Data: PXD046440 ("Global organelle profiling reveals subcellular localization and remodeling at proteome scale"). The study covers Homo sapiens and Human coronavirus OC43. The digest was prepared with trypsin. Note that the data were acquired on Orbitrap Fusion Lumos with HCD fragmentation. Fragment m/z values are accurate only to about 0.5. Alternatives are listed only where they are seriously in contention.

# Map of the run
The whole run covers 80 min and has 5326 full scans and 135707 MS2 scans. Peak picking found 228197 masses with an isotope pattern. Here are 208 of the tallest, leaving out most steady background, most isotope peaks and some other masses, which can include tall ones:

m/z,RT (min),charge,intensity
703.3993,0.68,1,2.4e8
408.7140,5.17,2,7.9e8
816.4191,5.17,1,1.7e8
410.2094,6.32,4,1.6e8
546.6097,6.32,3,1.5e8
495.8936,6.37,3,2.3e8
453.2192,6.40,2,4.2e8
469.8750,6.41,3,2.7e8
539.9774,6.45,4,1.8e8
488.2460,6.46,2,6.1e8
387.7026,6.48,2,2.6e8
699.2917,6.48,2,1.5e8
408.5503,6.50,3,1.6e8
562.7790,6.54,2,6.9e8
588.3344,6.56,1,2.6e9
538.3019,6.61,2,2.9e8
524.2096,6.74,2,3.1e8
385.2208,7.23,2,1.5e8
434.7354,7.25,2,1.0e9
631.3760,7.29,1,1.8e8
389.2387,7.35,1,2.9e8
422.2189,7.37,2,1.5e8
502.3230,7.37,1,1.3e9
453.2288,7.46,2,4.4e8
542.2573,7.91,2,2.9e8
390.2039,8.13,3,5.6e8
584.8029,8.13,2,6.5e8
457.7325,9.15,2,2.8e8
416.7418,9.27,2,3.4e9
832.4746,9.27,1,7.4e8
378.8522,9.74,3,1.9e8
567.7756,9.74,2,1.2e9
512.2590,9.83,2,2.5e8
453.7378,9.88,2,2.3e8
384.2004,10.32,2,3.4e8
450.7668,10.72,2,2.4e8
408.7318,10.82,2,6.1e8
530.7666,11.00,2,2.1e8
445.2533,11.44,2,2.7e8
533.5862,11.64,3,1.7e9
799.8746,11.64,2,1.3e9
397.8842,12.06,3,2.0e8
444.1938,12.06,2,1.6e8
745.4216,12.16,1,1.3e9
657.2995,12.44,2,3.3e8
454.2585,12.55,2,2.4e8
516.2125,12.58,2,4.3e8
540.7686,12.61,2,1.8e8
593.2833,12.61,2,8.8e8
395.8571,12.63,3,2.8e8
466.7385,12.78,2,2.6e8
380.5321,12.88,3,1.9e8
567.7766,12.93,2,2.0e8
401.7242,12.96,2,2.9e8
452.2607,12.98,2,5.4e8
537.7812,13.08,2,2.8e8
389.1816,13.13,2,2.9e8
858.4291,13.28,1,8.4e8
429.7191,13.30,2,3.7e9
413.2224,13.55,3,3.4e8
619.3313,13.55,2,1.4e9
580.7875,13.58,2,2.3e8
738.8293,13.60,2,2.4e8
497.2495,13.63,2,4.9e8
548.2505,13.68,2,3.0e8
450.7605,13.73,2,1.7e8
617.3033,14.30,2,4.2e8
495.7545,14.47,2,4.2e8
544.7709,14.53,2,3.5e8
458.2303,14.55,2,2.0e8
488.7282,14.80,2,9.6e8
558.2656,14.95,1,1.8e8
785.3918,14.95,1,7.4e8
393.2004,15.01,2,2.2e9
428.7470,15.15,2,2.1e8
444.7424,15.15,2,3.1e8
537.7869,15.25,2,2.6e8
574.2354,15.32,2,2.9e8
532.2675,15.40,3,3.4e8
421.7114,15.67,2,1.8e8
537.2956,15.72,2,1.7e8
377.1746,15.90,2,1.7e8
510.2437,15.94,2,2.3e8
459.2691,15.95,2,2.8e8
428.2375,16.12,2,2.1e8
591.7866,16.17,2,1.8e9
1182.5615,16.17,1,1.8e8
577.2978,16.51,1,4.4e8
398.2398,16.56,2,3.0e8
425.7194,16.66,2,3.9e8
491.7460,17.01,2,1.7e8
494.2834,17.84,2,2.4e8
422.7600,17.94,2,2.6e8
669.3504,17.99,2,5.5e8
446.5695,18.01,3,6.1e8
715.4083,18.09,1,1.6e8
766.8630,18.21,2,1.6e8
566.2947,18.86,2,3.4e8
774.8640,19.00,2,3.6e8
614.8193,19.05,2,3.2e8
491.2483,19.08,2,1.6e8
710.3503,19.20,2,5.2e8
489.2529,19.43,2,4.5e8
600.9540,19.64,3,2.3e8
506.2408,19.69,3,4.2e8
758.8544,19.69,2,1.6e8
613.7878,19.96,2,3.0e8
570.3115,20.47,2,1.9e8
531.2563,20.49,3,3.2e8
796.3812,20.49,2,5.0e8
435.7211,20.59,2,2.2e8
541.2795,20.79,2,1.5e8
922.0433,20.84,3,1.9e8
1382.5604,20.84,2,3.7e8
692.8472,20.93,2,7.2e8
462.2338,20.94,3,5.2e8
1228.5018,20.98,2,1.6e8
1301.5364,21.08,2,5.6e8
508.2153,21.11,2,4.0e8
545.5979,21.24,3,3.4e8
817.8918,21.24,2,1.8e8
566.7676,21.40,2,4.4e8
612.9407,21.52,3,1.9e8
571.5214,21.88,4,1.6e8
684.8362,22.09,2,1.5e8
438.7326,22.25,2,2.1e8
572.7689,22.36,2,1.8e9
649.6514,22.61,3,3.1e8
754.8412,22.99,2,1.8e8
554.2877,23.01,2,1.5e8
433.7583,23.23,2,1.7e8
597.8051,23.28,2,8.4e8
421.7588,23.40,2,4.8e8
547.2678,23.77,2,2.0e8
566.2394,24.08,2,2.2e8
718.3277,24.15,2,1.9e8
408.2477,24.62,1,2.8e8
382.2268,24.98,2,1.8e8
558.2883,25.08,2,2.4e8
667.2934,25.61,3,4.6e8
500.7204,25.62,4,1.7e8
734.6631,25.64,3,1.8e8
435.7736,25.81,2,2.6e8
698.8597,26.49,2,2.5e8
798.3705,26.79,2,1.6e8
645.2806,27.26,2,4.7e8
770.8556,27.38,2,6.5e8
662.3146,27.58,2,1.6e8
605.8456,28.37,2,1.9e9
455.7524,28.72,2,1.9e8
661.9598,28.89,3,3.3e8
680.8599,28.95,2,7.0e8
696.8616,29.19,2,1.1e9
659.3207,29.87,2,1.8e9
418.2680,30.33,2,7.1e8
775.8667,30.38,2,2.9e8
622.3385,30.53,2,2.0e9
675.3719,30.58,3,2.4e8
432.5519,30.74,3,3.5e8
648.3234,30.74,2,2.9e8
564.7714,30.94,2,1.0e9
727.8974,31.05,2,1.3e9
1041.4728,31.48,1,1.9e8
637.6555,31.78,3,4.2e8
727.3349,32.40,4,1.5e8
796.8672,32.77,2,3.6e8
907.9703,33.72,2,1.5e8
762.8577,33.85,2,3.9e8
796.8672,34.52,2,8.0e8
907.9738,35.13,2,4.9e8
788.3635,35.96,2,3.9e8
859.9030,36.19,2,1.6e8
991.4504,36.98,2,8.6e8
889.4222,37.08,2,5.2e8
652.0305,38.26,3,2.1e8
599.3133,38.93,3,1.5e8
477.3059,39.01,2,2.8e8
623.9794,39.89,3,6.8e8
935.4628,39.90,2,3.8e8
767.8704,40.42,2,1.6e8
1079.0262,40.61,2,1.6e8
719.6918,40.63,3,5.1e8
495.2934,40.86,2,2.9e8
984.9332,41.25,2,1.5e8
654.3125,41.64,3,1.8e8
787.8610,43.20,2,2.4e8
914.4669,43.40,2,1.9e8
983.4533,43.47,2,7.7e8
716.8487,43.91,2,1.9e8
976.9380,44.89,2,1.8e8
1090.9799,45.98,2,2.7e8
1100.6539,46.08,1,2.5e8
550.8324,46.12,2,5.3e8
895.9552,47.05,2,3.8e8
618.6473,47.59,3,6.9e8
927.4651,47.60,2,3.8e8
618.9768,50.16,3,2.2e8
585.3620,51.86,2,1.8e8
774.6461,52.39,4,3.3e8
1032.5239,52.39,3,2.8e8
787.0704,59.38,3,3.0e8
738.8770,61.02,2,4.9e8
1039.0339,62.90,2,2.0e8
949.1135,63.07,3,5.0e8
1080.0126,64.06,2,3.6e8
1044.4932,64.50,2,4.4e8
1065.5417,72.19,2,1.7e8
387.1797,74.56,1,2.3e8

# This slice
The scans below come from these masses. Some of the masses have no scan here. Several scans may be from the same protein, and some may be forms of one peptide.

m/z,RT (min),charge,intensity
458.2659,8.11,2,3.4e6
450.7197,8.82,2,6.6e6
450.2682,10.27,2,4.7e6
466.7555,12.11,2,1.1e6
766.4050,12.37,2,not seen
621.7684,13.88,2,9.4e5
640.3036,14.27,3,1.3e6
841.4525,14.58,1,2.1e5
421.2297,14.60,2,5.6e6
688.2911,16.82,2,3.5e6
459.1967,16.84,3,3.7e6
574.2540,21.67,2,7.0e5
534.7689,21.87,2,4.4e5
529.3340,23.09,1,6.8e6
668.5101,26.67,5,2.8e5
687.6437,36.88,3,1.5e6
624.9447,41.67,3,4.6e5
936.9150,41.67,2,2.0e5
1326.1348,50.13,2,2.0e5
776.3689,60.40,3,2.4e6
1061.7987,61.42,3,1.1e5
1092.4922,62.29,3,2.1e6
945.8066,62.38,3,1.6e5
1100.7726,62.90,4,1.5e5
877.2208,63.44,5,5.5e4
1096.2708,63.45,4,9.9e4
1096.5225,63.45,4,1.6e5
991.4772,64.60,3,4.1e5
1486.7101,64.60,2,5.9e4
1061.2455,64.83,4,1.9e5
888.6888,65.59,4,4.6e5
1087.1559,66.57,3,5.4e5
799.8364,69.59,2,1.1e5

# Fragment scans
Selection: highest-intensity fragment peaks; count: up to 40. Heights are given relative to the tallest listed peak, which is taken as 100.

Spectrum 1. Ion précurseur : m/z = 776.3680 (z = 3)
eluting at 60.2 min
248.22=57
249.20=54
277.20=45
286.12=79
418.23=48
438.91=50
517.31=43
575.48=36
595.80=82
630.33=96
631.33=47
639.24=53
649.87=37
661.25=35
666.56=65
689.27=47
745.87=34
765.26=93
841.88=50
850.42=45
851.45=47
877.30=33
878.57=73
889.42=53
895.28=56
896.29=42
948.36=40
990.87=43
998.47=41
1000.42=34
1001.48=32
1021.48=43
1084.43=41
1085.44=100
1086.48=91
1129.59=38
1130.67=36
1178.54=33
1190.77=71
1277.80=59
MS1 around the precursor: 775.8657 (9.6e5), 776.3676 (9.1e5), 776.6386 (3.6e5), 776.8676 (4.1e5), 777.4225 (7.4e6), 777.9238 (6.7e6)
Labelled peaks:
m/z 286.12: b2
m/z 895.28: b7
m/z 889.42: y8
m/z 689.27: y6
m/z 1021.48: y18++
m/z 948.36: y17++
m/z 575.48: y10++
m/z 1178.54: b10
Candidate peptides: {"REFEDAFPADFIAEGIDQTR": 0.90}
Source protein: Isoleucine--tRNA ligase, cytoplasmic (IARS1, P41252)

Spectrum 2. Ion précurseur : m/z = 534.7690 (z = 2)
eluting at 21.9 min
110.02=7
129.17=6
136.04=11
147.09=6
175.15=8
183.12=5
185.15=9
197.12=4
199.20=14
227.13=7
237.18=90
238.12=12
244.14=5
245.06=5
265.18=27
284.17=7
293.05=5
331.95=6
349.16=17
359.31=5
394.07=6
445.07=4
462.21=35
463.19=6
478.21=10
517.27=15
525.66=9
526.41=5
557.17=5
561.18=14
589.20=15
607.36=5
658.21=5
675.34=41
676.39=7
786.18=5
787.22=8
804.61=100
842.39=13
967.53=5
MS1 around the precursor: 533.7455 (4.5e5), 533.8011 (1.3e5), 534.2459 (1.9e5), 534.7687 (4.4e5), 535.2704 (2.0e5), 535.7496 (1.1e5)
Labelled peaks:
m/z 804.61: y7
m/z 237.18: a2
m/z 675.34: y6
m/z 462.21: y4
m/z 265.18: b2
m/z 349.16: y3
m/z 589.20: b5-H2O
m/z 561.18: y5
m/z 136.04: Imm-Y
m/z 525.66: parent-H2O++
m/z 175.15: y1
m/z 676.39: y6 isotope
m/z 463.19: y4 isotope
m/z 394.07: b3
m/z 967.53: y8
m/z 607.36: b5
m/z 244.14: y2-H2O
Candidate peptides: {"TYENVLSSR": 0.99}
Source protein: Coiled-coil domain-containing protein 14 (CCDC14, Q49A88)

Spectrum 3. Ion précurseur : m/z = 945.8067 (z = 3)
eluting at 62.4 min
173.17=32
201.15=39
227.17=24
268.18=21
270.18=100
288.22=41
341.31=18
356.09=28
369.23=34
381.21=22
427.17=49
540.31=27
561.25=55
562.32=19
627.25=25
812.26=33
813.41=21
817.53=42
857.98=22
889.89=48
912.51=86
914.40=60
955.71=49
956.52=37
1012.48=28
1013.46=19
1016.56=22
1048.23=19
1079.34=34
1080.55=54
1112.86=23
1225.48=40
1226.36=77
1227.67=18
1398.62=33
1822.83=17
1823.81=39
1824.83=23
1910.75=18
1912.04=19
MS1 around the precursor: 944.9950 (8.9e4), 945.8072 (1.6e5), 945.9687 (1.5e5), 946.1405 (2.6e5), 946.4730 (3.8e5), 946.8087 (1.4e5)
Labelled peaks:
m/z 270.18: b3-H2O
m/z 561.25: y5
m/z 955.71: y18++
m/z 817.53: y23+++
m/z 288.22: b3
m/z 1225.48: y23++
m/z 201.15: b2
m/z 369.23: b4-H2O
m/z 173.17: a2
m/z 1012.48: y19++
m/z 562.32: y5 isotope
m/z 1822.83: y17
Candidate peptides: {"SLSVPEEAISPGVTASWIEAHLPDDSK": 0.90}
Source protein: Ubiquitin carboxyl-terminal hydrolase 8 (USP8, P40818)

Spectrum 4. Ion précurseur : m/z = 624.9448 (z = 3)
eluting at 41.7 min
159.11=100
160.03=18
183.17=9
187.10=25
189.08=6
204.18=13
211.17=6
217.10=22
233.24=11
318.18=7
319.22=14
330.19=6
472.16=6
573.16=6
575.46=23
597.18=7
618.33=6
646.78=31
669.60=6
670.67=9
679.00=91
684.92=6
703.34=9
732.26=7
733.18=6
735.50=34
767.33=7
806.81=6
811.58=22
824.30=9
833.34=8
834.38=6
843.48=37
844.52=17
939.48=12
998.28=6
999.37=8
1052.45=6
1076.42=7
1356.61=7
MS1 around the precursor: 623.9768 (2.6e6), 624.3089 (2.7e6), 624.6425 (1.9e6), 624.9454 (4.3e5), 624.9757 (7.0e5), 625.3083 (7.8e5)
Labelled peaks:
m/z 233.24: a2
m/z 833.34: y6
m/z 732.26: y5
m/z 1076.42: y8
m/z 472.16: y3
m/z 806.81: y12++
m/z 684.92: y10++
Candidate peptides: {"IFDEYENETFLC(cam)HR": 0.85, "something unlisted": 0.15}
Source protein: MOB-like protein phocein (MOB4, Q9Y3A3)

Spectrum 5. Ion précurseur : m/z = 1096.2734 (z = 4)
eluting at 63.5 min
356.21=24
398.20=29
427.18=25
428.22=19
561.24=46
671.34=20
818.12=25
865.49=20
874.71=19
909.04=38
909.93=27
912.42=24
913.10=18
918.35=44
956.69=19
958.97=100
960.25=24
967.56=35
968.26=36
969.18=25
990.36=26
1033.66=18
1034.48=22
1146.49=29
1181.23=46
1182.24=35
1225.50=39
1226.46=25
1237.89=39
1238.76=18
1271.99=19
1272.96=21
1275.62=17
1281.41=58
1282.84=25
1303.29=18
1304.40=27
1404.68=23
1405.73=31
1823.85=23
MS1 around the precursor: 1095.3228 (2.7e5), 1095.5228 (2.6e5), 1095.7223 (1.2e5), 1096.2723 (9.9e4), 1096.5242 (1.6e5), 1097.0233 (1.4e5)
Labelled peaks:
m/z 561.24: y5
m/z 918.35: b15++
m/z 1225.50: y23++
m/z 967.56: b16++
m/z 398.20: b3-H2O
m/z 818.12: b13++
m/z 912.42: y17++
m/z 865.49: y8-NH3 or b14-H2O++
m/z 874.71: b14++
m/z 1271.99: b22-H2O++ or b22-NH3++
Candidate peptides: {"RMQDYQDSC(cam)ILHSLSVPEEAISPGVTASWIEAHLPDDSK": 0.60, "something unlisted": 0.40}
Source protein: Ubiquitin carboxyl-terminal hydrolase 8 (USP8, P40818), if the peptide is right

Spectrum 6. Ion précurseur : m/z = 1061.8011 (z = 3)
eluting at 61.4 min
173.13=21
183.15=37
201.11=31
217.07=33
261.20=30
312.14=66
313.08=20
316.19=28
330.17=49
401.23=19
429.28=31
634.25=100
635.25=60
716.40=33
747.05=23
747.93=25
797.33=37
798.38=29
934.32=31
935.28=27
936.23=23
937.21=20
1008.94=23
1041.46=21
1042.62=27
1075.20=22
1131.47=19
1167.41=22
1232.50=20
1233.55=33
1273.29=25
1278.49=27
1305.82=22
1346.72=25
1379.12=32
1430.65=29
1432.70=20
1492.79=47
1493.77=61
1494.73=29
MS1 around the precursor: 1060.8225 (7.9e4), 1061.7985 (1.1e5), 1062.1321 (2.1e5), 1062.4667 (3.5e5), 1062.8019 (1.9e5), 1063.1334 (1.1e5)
Labelled peaks:
m/z 634.25: y5
m/z 312.14: b3-H2O
m/z 330.17: b3
m/z 1492.79: y12
m/z 797.33: y6
m/z 183.15: b2-H2O
m/z 716.40: y18+++
m/z 934.32: y7
m/z 429.28: b4
m/z 201.11: b2
m/z 261.20: y2
m/z 747.05: y12++
m/z 173.13: a2
m/z 1232.50: y10
m/z 401.23: a4
Candidate peptides: {"ISEVFDC(cam)WFESGSM(ox)PYAQVHYPFENK": 0.90}
Source protein: Isoleucine--tRNA ligase, cytoplasmic (IARS1, P41252)

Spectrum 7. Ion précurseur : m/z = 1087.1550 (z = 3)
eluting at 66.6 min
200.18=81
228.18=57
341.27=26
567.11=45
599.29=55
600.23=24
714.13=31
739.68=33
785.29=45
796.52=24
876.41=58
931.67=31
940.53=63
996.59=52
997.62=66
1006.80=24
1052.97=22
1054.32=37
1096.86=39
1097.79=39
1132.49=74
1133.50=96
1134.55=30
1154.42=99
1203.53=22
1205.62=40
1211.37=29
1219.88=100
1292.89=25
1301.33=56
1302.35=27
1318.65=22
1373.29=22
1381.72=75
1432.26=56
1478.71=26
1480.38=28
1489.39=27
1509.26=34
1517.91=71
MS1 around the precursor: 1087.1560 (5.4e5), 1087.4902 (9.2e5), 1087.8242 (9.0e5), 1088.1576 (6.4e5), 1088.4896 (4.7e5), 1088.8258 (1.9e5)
Labelled peaks:
m/z 200.18: a2
m/z 1381.72: b12
m/z 1132.49: y9
m/z 228.18: b2
m/z 599.29: y4
m/z 996.59: y16++
m/z 785.29: y6
m/z 1096.86: y18++
m/z 714.13: y5
m/z 600.23: y4 isotope
m/z 1052.97: y17++
m/z 1203.53: y10
Candidate peptides: {"NLGNTC(cam)YMNSILQC(cam)LC(cam)NAPHLADYFNR": 0.90}
Source protein: Ubiquitin carboxyl-terminal hydrolase 8 (USP8, P40818)

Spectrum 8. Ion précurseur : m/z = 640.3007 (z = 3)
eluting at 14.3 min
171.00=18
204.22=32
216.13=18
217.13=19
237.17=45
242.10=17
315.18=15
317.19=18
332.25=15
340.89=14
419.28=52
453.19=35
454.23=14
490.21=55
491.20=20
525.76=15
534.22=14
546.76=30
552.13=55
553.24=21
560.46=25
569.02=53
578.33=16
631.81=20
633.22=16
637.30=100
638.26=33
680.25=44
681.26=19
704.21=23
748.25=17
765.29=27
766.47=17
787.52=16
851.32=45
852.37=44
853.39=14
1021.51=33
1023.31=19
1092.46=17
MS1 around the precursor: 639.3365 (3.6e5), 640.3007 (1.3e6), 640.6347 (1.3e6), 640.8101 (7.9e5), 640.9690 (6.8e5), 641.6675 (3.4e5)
Labelled peaks:
m/z 637.30: y6
m/z 552.13: b5
m/z 490.21: y5
m/z 419.28: y4
m/z 237.17: b2
m/z 680.25: b6
m/z 453.19: b4
m/z 638.26: y6 isotope
m/z 204.22: y2
m/z 765.29: y7
m/z 553.24: b5 isotope
m/z 491.20: y5 isotope
m/z 1023.31: y10
m/z 681.26: b6 isotope
m/z 748.25: y7-NH3
m/z 766.47: y7 isotope
m/z 633.22: b12-NH3++ or b12-H2O++
m/z 332.25: y3
m/z 315.18: y3-NH3
m/z 534.22: b10++ or b5-H2O
m/z 340.89: b6++
m/z 454.23: b4 isotope
Candidate peptides: {"VHSEVQTDGNSQFASQGK": 0.99}
Source protein: Coiled-coil domain-containing protein 14 (CCDC14, Q49A88)

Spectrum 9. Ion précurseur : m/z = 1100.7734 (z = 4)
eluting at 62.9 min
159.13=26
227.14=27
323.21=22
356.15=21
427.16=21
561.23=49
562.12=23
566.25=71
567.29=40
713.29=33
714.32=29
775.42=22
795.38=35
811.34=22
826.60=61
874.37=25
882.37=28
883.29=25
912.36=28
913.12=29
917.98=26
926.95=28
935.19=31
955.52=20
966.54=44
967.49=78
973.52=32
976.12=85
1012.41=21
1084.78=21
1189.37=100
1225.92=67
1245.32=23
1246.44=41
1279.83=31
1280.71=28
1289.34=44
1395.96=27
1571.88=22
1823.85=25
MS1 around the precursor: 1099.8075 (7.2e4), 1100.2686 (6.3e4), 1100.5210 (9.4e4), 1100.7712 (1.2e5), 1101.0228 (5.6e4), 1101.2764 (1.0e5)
Labelled peaks:
m/z 1189.37: b20++
m/z 976.12: b16++
m/z 826.60: b13++
m/z 561.23: y5
m/z 1289.34: b22++
m/z 882.37: y8
m/z 912.36: y17++
m/z 159.13: Imm-W
m/z 1823.85: a15
m/z 1245.32: b21++
m/z 562.12: y5 isotope
m/z 811.34: y7
m/z 356.15: b5++
m/z 1012.41: y19++
m/z 955.52: y18++
Candidate peptides: {"RM(ox)Q(deam)DYQDSC(cam)ILHSLSVPEEAISPGVTASWIEAHLPDDSK with an M+1 precursor": 0.25, "RMQDYQDSC(cam)ILHSLSVP(ox)EEAISPGVTASWIEAHLPDDSK with an M+2 precursor": 0.20, "RMQDYQDSC(cam)ILHSLSVPEEAISP(ox)GVTASWIEAHLPDDSK with an M+2 precursor": 0.10, "RM(ox)QDYQ(deam)DSC(cam)ILHSLSVPEEAISPGVTASWIEAHLPDDSK with an M+1 precursor": 0.10, "something unlisted": 0.35}
Source protein: Ubiquitin carboxyl-terminal hydrolase 8 (USP8, P40818), if the peptide is right

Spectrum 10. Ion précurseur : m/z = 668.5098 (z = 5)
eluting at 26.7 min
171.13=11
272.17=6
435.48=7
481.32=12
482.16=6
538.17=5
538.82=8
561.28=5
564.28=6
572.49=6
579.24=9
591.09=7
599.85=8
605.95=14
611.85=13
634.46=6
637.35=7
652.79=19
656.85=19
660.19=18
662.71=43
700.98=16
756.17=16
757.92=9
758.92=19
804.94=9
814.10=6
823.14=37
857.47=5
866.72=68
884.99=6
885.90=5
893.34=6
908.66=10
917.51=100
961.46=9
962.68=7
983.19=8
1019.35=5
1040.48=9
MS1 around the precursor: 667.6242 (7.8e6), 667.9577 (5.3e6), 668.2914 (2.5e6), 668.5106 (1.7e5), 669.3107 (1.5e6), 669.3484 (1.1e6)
Labelled peaks:
m/z 917.51: b15++
m/z 866.72: y17++
m/z 652.79: y13++
m/z 756.17: b12++
m/z 481.32: y9++
m/z 908.66: b15-H2O++
m/z 579.24: y5
m/z 961.46: y9
m/z 983.19: b16++
m/z 857.47: y17-H2O++
m/z 1019.35: b28+++
m/z 561.28: y5-H2O
Candidate peptides: {"YYHSPTNTVHM(ox)YPPEMAPSSAPPSTPPTHK": 0.90}
Source protein: Ubiquitin carboxyl-terminal hydrolase 8 (USP8, P40818)

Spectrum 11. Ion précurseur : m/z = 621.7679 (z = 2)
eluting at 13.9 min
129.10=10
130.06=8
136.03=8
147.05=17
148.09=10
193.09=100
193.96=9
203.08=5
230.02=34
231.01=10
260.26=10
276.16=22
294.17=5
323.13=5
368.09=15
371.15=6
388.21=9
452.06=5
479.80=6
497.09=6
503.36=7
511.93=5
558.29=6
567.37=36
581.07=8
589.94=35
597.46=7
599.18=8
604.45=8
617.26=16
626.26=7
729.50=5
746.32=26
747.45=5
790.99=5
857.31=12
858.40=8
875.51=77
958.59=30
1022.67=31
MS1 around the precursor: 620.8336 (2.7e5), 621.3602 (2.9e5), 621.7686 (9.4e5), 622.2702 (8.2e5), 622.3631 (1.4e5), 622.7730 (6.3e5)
Labelled peaks:
m/z 193.09: a1
m/z 875.51: y7
m/z 746.32: y6
m/z 147.05: y1
m/z 617.26: y5
m/z 368.09: b2
m/z 857.31: y7-H2O
m/z 129.10: y1-H2O
m/z 260.26: y2
m/z 388.21: y3
m/z 136.03: Imm-Y
m/z 858.40: y7-H2O isotope
m/z 599.18: y5-H2O
m/z 626.26: b4
m/z 497.09: b3
m/z 371.15: y3-NH3
m/z 511.93: y8++
m/z 747.45: y6 isotope
Candidate peptides: {"(cam)-YM(ox)EENDQLK": 0.85, "something unlisted": 0.15}
Source protein: B-cell receptor-associated protein 31 (BCAP31, P51572)

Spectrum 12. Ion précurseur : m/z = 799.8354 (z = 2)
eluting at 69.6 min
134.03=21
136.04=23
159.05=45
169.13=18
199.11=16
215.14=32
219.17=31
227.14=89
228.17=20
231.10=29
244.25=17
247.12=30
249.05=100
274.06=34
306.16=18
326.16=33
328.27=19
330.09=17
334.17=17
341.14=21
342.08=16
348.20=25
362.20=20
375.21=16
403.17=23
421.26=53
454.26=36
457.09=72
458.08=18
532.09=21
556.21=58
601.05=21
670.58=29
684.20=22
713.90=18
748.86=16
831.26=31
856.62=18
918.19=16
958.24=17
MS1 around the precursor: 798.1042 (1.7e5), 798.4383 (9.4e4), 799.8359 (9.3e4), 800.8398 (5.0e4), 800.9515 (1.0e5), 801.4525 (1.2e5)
Labelled peaks:
m/z 249.05: y2
m/z 457.09: b4
m/z 556.21: b5
m/z 159.05: Imm-W
m/z 831.26: b7
m/z 231.10: b2
m/z 348.20: y3
m/z 684.20: b6
m/z 134.03: y1
m/z 328.27: b3
m/z 458.08: b4 isotope
m/z 330.09: y3-H2O
m/z 918.19: b8
Candidate peptides: {"DDPEVQFSWFVDD": 0.99}

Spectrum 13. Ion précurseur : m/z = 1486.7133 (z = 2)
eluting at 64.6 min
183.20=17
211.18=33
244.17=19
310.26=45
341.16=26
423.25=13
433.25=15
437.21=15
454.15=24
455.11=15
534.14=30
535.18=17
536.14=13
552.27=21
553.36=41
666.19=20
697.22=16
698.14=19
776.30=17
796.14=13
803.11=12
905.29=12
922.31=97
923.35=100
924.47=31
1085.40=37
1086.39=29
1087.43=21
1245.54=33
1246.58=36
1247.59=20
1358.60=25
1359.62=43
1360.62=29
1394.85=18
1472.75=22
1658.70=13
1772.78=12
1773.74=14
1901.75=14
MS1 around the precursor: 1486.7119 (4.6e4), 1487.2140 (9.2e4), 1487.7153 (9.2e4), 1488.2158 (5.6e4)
Labelled peaks:
m/z 922.31: y8
m/z 553.36: b5
m/z 1085.40: y9
m/z 1245.54: y10
m/z 534.14: y5
m/z 1086.39: y9 isotope
m/z 341.16: b3
m/z 1358.60: y11
m/z 454.15: b4
m/z 666.19: b6
m/z 244.17: b2
m/z 697.22: y6
m/z 433.25: y4
m/z 437.21: b4-NH3
m/z 905.29: y8-NH3
Candidate peptides: {"NEPLVLEGGYENWLLC(cam)YPQYTTNAK": 0.99}
Source protein: Ubiquitin carboxyl-terminal hydrolase 8 (USP8, P40818)

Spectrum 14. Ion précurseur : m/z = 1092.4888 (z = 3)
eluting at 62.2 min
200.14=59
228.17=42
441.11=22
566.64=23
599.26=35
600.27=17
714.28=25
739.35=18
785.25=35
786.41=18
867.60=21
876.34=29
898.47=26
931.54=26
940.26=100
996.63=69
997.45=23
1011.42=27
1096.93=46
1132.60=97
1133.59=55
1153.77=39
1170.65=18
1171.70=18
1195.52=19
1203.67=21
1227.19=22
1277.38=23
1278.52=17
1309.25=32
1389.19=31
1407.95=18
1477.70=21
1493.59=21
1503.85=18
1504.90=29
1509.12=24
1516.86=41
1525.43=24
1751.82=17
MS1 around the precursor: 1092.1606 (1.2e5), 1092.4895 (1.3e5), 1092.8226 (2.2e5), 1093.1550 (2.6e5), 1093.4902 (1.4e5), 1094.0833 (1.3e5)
Against scan 7, the neutral mass is about 16.00 Da heavier. Recurring here: that scan's b2, y4, y5, y6, y9, y10, y16++ and y18++.
Labelled peaks:
m/z 940.26: y15++
m/z 1132.60: y9
m/z 996.63: y16++
m/z 200.14: a2
m/z 1133.59: y9 isotope
m/z 1096.93: y18++
m/z 228.17: b2
m/z 1153.77: y19++
m/z 785.25: y6
m/z 599.26: y4
m/z 876.34: y14++
m/z 898.47: y7
m/z 714.28: y5
m/z 566.64: y9++
m/z 1227.19: y20++
m/z 1477.70: y12
m/z 1203.67: y10
m/z 786.41: y6 isotope
m/z 739.35: y12++
m/z 600.27: y4 isotope
Candidate peptides: {"NLGNTC(cam)YM(ox)NSILQC(cam)LC(cam)NAPHLADYFNR": 0.99}
Source protein: Ubiquitin carboxyl-terminal hydrolase 8 (USP8, P40818)

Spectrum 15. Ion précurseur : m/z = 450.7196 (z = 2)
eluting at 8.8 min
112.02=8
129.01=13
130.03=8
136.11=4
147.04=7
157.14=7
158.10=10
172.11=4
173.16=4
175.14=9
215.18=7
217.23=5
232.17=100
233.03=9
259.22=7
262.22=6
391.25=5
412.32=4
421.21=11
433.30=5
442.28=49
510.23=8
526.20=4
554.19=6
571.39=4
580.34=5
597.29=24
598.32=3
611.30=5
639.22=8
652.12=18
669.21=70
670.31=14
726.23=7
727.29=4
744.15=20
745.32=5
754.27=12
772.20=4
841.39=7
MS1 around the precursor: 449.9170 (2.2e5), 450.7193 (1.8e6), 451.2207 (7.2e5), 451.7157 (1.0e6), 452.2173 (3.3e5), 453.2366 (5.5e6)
Labelled peaks:
m/z 232.17: y2
m/z 669.21: b5
m/z 597.29: y5
m/z 744.15: y6
m/z 652.12: b5-NH3
m/z 670.31: b5 isotope
m/z 129.01: a1
m/z 158.10: y1-NH3
m/z 175.14: y1
m/z 510.23: y4
m/z 215.18: y2-NH3
m/z 157.14: y1-H2O
m/z 554.19: b4
m/z 745.32: y6 isotope
m/z 580.34: y5-NH3
m/z 391.25: b3
m/z 526.20: a4
m/z 136.11: Imm-Y
m/z 598.32: y5 isotope
Candidate peptides: {"RFSYDGR": 0.99}
Source protein: Ubiquitin carboxyl-terminal hydrolase 8 (USP8, P40818)

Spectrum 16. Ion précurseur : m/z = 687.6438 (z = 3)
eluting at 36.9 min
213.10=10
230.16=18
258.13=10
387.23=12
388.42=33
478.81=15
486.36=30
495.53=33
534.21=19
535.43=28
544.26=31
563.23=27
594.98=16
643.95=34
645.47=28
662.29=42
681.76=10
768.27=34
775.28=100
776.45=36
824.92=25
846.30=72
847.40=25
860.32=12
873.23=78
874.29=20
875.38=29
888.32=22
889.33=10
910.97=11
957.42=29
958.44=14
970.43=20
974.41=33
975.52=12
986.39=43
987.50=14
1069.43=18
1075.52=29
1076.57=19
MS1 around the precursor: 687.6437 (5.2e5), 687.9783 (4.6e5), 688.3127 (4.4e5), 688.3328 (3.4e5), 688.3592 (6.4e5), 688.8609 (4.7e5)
Labelled peaks:
m/z 775.28: y6 or b7-H3PO4
m/z 873.23: b7
m/z 846.30: y7
m/z 986.39: b8
m/z 662.29: y5
m/z 643.95: b11++
m/z 974.41: y8
m/z 388.42: b7-H3PO4++ or y6++
m/z 495.53: b9-H3PO4++
m/z 544.26: b9++
m/z 957.42: y8-NH3
m/z 1075.52: y9
m/z 563.23: b5-H3PO4
m/z 847.40: y7 isotope
m/z 888.32: b8-H3PO4
m/z 874.29: b7 isotope
m/z 534.21: y4
m/z 1076.57: y9 isotope
m/z 1069.43: b9-H2O
m/z 594.98: y10++ or b11-H3PO4++
m/z 478.81: y8-H2O++
m/z 987.50: b8 isotope
m/z 958.44: y8-NH3 isotope
m/z 975.52: y8 isotope
m/z 387.23: y3-H2O
m/z 860.32: y15-H3PO4++
m/z 681.76: parent-H2O+++
m/z 889.33: b8-H3PO4 isotope
m/z 258.13: y2-H2O
Candidate peptides: {"RSYSS(ph)PDITQAIQEEEK": 0.65, "RSYS(ph)SPDITQAIQEEEK": 0.20, "RS(ph)YSSPDITQAIQEEEK": 0.10}
Same sequence; the site is what is uncertain.
Source protein: Ubiquitin carboxyl-terminal hydrolase 8 (USP8, P40818)

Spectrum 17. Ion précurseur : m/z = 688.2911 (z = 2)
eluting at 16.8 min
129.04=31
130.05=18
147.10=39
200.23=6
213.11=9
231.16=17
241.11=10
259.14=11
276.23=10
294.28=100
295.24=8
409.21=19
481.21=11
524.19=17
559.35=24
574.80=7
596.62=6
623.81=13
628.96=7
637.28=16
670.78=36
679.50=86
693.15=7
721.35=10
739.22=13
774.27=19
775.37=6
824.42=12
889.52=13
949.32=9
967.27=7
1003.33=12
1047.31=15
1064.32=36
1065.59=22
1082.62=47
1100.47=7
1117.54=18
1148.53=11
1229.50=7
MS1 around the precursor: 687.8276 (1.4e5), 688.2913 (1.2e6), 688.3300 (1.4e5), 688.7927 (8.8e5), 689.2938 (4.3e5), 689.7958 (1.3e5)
Labelled peaks:
m/z 294.28: y2
m/z 679.50: parent-H2O++
m/z 1082.62: b9
m/z 147.10: y1
m/z 1064.32: b9-H2O
m/z 129.04: y1-H2O
m/z 559.35: y9++
m/z 774.27: y6
m/z 409.21: y3
m/z 1117.54: y9
m/z 231.16: a2
m/z 524.19: y4
m/z 637.28: y5
m/z 623.81: y10++
m/z 739.22: b6
m/z 889.52: y7
m/z 824.42: a7
m/z 1003.33: y8
m/z 259.14: b2
m/z 241.11: b2-H2O
m/z 721.35: b6-H2O
m/z 276.23: y2-H2O
m/z 949.32: b8-H2O
m/z 967.27: b8
m/z 1100.47: y9-NH3
m/z 775.37: y6 isotope
Candidate peptides: {"EENNDHLDDFK": 0.99}
Source protein: Ubiquitin carboxyl-terminal hydrolase 8 (USP8, P40818)

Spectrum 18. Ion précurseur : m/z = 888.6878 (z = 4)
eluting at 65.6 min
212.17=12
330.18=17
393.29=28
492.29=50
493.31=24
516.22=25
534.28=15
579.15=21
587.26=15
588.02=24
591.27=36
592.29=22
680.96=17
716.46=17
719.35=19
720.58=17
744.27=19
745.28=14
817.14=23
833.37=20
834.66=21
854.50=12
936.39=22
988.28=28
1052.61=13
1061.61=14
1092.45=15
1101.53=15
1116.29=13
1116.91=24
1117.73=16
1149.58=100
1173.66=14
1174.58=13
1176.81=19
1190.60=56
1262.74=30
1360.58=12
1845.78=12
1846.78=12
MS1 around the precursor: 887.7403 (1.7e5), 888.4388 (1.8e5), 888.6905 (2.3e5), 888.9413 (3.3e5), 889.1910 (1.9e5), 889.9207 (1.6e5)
Labelled peaks:
m/z 492.29: y4
m/z 591.27: y5
m/z 393.29: y3
m/z 817.14: b14++
m/z 936.39: b8-H2O
m/z 579.15: a5
m/z 833.37: y7
m/z 744.27: b6
m/z 719.35: y6
m/z 587.26: y10++
m/z 1101.53: b9
m/z 1173.66: y10
m/z 1116.29: b19++
Candidate peptides: {"FSQMLHPIFEEASDVIKEEFPNENQVVFAR with an M+1 precursor": 0.70, "FSQMLHPIFEEASDVIKEEFPNEN(deam)QVVFAR": 0.05, "FSQMLHPIFEEASDVIKEEFPN(deam)ENQVVFAR": 0.05, "something unlisted": 0.20}
Source protein: Endoplasmic reticulum resident protein 44 (ERP44, Q9BS26)

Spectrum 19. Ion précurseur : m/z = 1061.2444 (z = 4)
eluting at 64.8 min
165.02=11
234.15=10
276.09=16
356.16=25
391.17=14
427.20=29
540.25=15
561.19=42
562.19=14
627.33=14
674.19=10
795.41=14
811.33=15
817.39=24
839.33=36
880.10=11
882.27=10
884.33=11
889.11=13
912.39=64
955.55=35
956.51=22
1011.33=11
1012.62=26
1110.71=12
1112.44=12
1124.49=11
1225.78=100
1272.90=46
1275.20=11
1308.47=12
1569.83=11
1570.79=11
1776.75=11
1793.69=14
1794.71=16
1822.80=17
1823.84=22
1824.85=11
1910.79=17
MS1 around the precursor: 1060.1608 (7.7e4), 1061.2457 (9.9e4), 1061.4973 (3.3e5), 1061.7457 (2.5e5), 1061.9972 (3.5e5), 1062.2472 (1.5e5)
Relative to scan 3, this peptide measures about 1406.55 Da heavier. Recurring here: that scan's y5, y17, y18++ and y23+++.
Labelled peaks:
m/z 912.39: y17++
m/z 561.19: y5
m/z 955.55: y18++
m/z 817.39: y23+++
m/z 1823.84: y17 isotope
m/z 1822.80: y17
m/z 1794.71: b15 isotope
m/z 276.09: b2
m/z 811.33: y7
m/z 562.19: y5 isotope
m/z 795.41: b13-H2O++
m/z 391.17: b3
m/z 1793.69: b15
m/z 1112.44: y21++
m/z 1110.71: b19++
m/z 1570.79: y14 isotope
m/z 1124.49: y10
m/z 1776.75: b15-NH3
m/z 1569.83: y14
m/z 884.33: b7
m/z 1011.33: y9
m/z 674.19: y6
m/z 234.15: y2
m/z 882.27: y8
Candidate peptides: {"M(ox)QDYQDSC(cam)ILHSLSVPEEAISPGVTASWIEAHLPDDSK": 0.90}
Source protein: Ubiquitin carboxyl-terminal hydrolase 8 (USP8, P40818)

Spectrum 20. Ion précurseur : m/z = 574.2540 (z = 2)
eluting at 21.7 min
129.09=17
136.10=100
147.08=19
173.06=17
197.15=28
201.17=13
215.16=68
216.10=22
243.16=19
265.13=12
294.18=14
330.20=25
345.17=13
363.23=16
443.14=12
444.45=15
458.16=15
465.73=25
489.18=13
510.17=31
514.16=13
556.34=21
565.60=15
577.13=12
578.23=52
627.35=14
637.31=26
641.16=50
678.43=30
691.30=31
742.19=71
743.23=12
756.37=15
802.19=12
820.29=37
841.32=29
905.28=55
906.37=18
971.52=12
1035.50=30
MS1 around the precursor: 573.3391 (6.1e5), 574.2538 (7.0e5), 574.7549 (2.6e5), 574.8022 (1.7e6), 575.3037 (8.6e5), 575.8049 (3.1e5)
Labelled peaks:
m/z 136.10: Imm-Y
m/z 742.19: y6
m/z 215.16: a2
m/z 905.28: y7
m/z 641.16: y5
m/z 510.17: y4
m/z 243.16: b2
m/z 147.08: y1
m/z 906.37: y7 isotope
m/z 129.09: y1-H2O
m/z 363.23: y3
m/z 489.18: b4-H2O
m/z 345.17: y3-H2O
m/z 743.23: y6 isotope
Candidate peptides: {"ELYTMM(ox)TDK": 0.95}
Source protein: Ubiquitin carboxyl-terminal hydrolase 8 (USP8, P40818)

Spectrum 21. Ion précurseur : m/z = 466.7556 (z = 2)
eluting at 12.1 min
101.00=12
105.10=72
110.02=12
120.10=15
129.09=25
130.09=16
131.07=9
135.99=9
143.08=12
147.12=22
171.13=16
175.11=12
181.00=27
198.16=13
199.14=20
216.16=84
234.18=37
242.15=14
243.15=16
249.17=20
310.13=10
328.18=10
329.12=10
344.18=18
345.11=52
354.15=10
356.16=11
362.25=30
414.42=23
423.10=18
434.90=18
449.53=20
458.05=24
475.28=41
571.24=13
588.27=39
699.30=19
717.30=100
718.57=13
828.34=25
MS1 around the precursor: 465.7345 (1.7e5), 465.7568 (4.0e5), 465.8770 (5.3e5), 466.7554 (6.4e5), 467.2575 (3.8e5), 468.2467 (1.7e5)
Labelled peaks:
m/z 717.30: y6
m/z 216.16: b2
m/z 345.11: b3
m/z 475.28: y4
m/z 588.27: y5
m/z 234.18: y2
m/z 362.25: y3
m/z 129.09: y1-H2O
m/z 828.34: y7-NH3
m/z 147.12: y1
m/z 199.14: b2-NH3
m/z 699.30: b6
m/z 344.18: y3-H2O
m/z 571.24: b5
m/z 198.16: b2-H2O
m/z 328.18: b3-NH3
Candidate peptides: {"SQELLQSK": 0.99}
Source protein: Coiled-coil domain-containing protein 14 (CCDC14, Q49A88)

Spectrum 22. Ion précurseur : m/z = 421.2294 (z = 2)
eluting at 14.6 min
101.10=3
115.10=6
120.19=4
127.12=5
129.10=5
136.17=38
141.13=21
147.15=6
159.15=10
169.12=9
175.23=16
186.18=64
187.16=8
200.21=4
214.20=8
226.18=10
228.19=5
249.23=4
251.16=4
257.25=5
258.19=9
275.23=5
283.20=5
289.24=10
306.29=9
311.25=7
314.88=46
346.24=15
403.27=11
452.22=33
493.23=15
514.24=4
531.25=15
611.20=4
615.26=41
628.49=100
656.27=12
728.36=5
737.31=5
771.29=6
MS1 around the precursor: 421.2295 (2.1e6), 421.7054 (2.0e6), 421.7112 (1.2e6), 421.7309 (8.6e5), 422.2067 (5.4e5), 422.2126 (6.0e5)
Labelled peaks:
m/z 628.49: y5
m/z 186.18: a2
m/z 314.88: y5++
m/z 175.23: y1
m/z 531.25: y4
m/z 403.27: y3
m/z 214.20: b2
m/z 311.25: b3
m/z 283.20: a3
m/z 257.25: y4-H2O++
m/z 514.24: y4-NH3
Candidate peptides: {"NVPQIDR": 0.95}
Source protein: Ubiquitin carboxyl-terminal hydrolase 8 (USP8, P40818)

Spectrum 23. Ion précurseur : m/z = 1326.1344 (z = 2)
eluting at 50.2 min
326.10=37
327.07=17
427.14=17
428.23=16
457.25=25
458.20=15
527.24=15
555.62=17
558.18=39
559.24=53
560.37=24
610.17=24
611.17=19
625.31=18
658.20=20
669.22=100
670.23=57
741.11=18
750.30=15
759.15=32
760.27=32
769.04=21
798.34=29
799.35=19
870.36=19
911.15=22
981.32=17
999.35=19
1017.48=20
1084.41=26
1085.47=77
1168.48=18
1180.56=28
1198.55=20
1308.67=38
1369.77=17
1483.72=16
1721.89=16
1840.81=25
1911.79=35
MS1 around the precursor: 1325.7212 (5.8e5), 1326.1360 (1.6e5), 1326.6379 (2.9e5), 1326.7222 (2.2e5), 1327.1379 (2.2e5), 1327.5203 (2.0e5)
Labelled peaks:
m/z 669.22: y5
m/z 670.23: y5 isotope
m/z 798.34: y6
m/z 457.25: y3
m/z 911.15: y7
m/z 799.35: y6 isotope
m/z 870.36: y14++
m/z 1168.48: y9
m/z 625.31: b7-NH3
m/z 741.11: b8
m/z 1483.72: b15
m/z 1721.89: y14-NH3
Candidate peptides: {"IEGGNGNVATQQNSLEQLEPDYFK": 0.90}
Source protein: Receptor-binding cancer antigen expressed on SiSo cells (EBAG9, O00559)

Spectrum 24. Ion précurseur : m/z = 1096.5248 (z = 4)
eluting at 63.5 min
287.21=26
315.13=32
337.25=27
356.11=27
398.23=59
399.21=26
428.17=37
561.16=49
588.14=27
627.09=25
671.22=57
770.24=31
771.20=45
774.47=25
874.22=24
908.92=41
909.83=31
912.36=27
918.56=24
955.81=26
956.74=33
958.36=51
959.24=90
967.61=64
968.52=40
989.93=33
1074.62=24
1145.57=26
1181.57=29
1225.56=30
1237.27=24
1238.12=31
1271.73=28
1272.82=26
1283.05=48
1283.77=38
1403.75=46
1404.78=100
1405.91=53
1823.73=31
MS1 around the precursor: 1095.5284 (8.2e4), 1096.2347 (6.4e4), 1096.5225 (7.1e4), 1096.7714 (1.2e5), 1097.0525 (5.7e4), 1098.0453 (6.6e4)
Labelled peaks:
m/z 967.61: b16++
m/z 398.23: b3-H2O
m/z 561.16: y5
m/z 1225.56: y23++
m/z 1271.73: b22-H2O++
m/z 912.36: y17++
m/z 955.81: y18++
m/z 774.47: b12++
m/z 874.22: b14++
m/z 1237.27: b21++
Candidate peptides: {"RMQDYQDSC(cam)ILHSLSVPEEAISPGVTASWIEAHLPDDSK with an M+1 precursor": 0.40, "something unlisted": 0.60}
Source protein: Ubiquitin carboxyl-terminal hydrolase 8 (USP8, P40818), if the peptide is right

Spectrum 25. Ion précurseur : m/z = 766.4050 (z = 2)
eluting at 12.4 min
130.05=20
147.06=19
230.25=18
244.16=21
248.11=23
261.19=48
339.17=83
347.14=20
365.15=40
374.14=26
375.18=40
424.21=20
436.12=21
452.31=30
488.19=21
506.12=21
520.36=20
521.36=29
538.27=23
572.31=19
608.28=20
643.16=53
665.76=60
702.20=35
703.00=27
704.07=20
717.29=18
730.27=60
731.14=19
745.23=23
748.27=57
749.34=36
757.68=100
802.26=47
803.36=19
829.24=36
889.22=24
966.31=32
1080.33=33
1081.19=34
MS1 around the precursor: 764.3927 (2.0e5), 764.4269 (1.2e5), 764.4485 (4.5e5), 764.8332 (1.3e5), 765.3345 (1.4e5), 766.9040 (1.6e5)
Labelled peaks:
m/z 339.17: b3
m/z 665.76: y12++
m/z 730.27: y7
m/z 643.16: y6
m/z 802.26: b7
m/z 829.24: y8
m/z 1080.33: y10
m/z 966.31: y9
m/z 889.22: b8
m/z 538.27: a5
m/z 248.11: y2
m/z 424.21: a4
m/z 803.36: b7 isotope
m/z 147.06: y1
m/z 731.14: y7 isotope
Candidate peptides: {"SNHLNHVSPGQLTK": 0.99}
Source protein: Cyclin-Y-like protein 1 (CCNYL1, Q8N7R7)

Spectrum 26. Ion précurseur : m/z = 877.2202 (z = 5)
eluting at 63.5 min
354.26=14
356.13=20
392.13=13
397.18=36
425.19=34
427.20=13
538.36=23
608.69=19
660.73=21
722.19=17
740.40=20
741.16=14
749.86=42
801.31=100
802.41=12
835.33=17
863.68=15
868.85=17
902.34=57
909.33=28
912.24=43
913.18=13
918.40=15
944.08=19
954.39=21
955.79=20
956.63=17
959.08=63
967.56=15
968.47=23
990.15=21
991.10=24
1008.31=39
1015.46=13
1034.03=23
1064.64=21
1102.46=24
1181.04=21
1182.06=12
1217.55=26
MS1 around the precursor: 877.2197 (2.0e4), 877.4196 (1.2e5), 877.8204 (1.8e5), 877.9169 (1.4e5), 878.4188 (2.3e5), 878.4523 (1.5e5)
Labelled peaks: no ion series assigned
Candidate peptides: unidentified

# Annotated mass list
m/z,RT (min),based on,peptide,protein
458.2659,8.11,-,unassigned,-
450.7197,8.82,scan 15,RFSYDGR,USP8
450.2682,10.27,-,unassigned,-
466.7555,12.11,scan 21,SQELLQSK,CCDC14
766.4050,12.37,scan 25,SNHLNHVSPGQLTK,CCNYL1
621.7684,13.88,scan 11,(cam)-YM(ox)EENDQLK,BCAP31
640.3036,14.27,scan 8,VHSEVQTDGNSQFASQGK,CCDC14
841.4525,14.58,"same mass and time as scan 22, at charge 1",NVPQIDR,USP8
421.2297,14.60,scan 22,NVPQIDR,USP8
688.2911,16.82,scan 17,EENNDHLDDFK,USP8
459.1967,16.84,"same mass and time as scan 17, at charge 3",EENNDHLDDFK,USP8
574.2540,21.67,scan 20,ELYTMM(ox)TDK,USP8
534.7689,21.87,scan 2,TYENVLSSR,CCDC14
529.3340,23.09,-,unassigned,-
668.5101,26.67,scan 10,YYHSPTNTVHM(ox)YPPEMAPSSAPPSTPPTHK,USP8
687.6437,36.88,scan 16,RSYSS(ph)PDITQAIQEEEK (site uncertain),USP8
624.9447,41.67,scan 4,IFDEYENETFLC(cam)HR,MOB4
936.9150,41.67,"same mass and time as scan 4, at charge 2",IFDEYENETFLC(cam)HR,MOB4
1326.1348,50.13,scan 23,IEGGNGNVATQQNSLEQLEPDYFK,EBAG9
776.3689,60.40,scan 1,REFEDAFPADFIAEGIDQTR,IARS1
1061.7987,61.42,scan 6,ISEVFDC(cam)WFESGSM(ox)PYAQVHYPFENK,IARS1
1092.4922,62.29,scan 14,NLGNTC(cam)YM(ox)NSILQC(cam)LC(cam)NAPHLADYFNR,USP8
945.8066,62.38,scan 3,SLSVPEEAISPGVTASWIEAHLPDDSK,USP8
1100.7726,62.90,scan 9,RM(ox)Q(deam)DYQDSC(cam)ILHSLSVPEEAISPGVTASWIEAHLPDDSK with an M+1 precursor (only a guess),"USP8, if the peptide is right"
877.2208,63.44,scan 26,unassigned,-
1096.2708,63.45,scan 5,RMQDYQDSC(cam)ILHSLSVPEEAISPGVTASWIEAHLPDDSK (uncertain),"USP8, if the peptide is right"
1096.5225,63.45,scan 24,RMQDYQDSC(cam)ILHSLSVPEEAISPGVTASWIEAHLPDDSK with an M+1 precursor (only a guess),"USP8, if the peptide is right"
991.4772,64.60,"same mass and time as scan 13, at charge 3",NEPLVLEGGYENWLLC(cam)YPQYTTNAK,USP8
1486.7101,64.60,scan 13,NEPLVLEGGYENWLLC(cam)YPQYTTNAK,USP8
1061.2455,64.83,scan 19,M(ox)QDYQDSC(cam)ILHSLSVPEEAISPGVTASWIEAHLPDDSK,USP8
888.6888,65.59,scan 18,FSQMLHPIFEEASDVIKEEFPNENQVVFAR with an M+1 precursor (modification uncertain),ERP44
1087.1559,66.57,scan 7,NLGNTC(cam)YMNSILQC(cam)LC(cam)NAPHLADYFNR,USP8
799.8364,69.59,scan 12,DDPEVQFSWFVDD,-

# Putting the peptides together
- Scans 1 and 6: 2 peptides of Isoleucine--tRNA ligase, cytoplasmic (IARS1, P41252). These scans cover residues 520-565 of its 1262 residues.
- Scans 2, 8 and 21: 3 peptides of Coiled-coil domain-containing protein 14 (CCDC14, Q49A88). These scans cover residues 274-291, 544-551 and 723-731 of its 953 residues.
- Scans 3, 7, 10, 13, 14, 15, 16, 17, 19, 20 and 22: 10 peptides of Ubiquitin carboxyl-terminal hydrolase 8 (USP8, P40818). These scans cover residues 187-195, 207-244, 292-316, 403-409, 668-697, 715-731, 781-807, 895-905 and 1013-1019 of its 1118 residues. Scans 5, 9 and 24 may belong here too.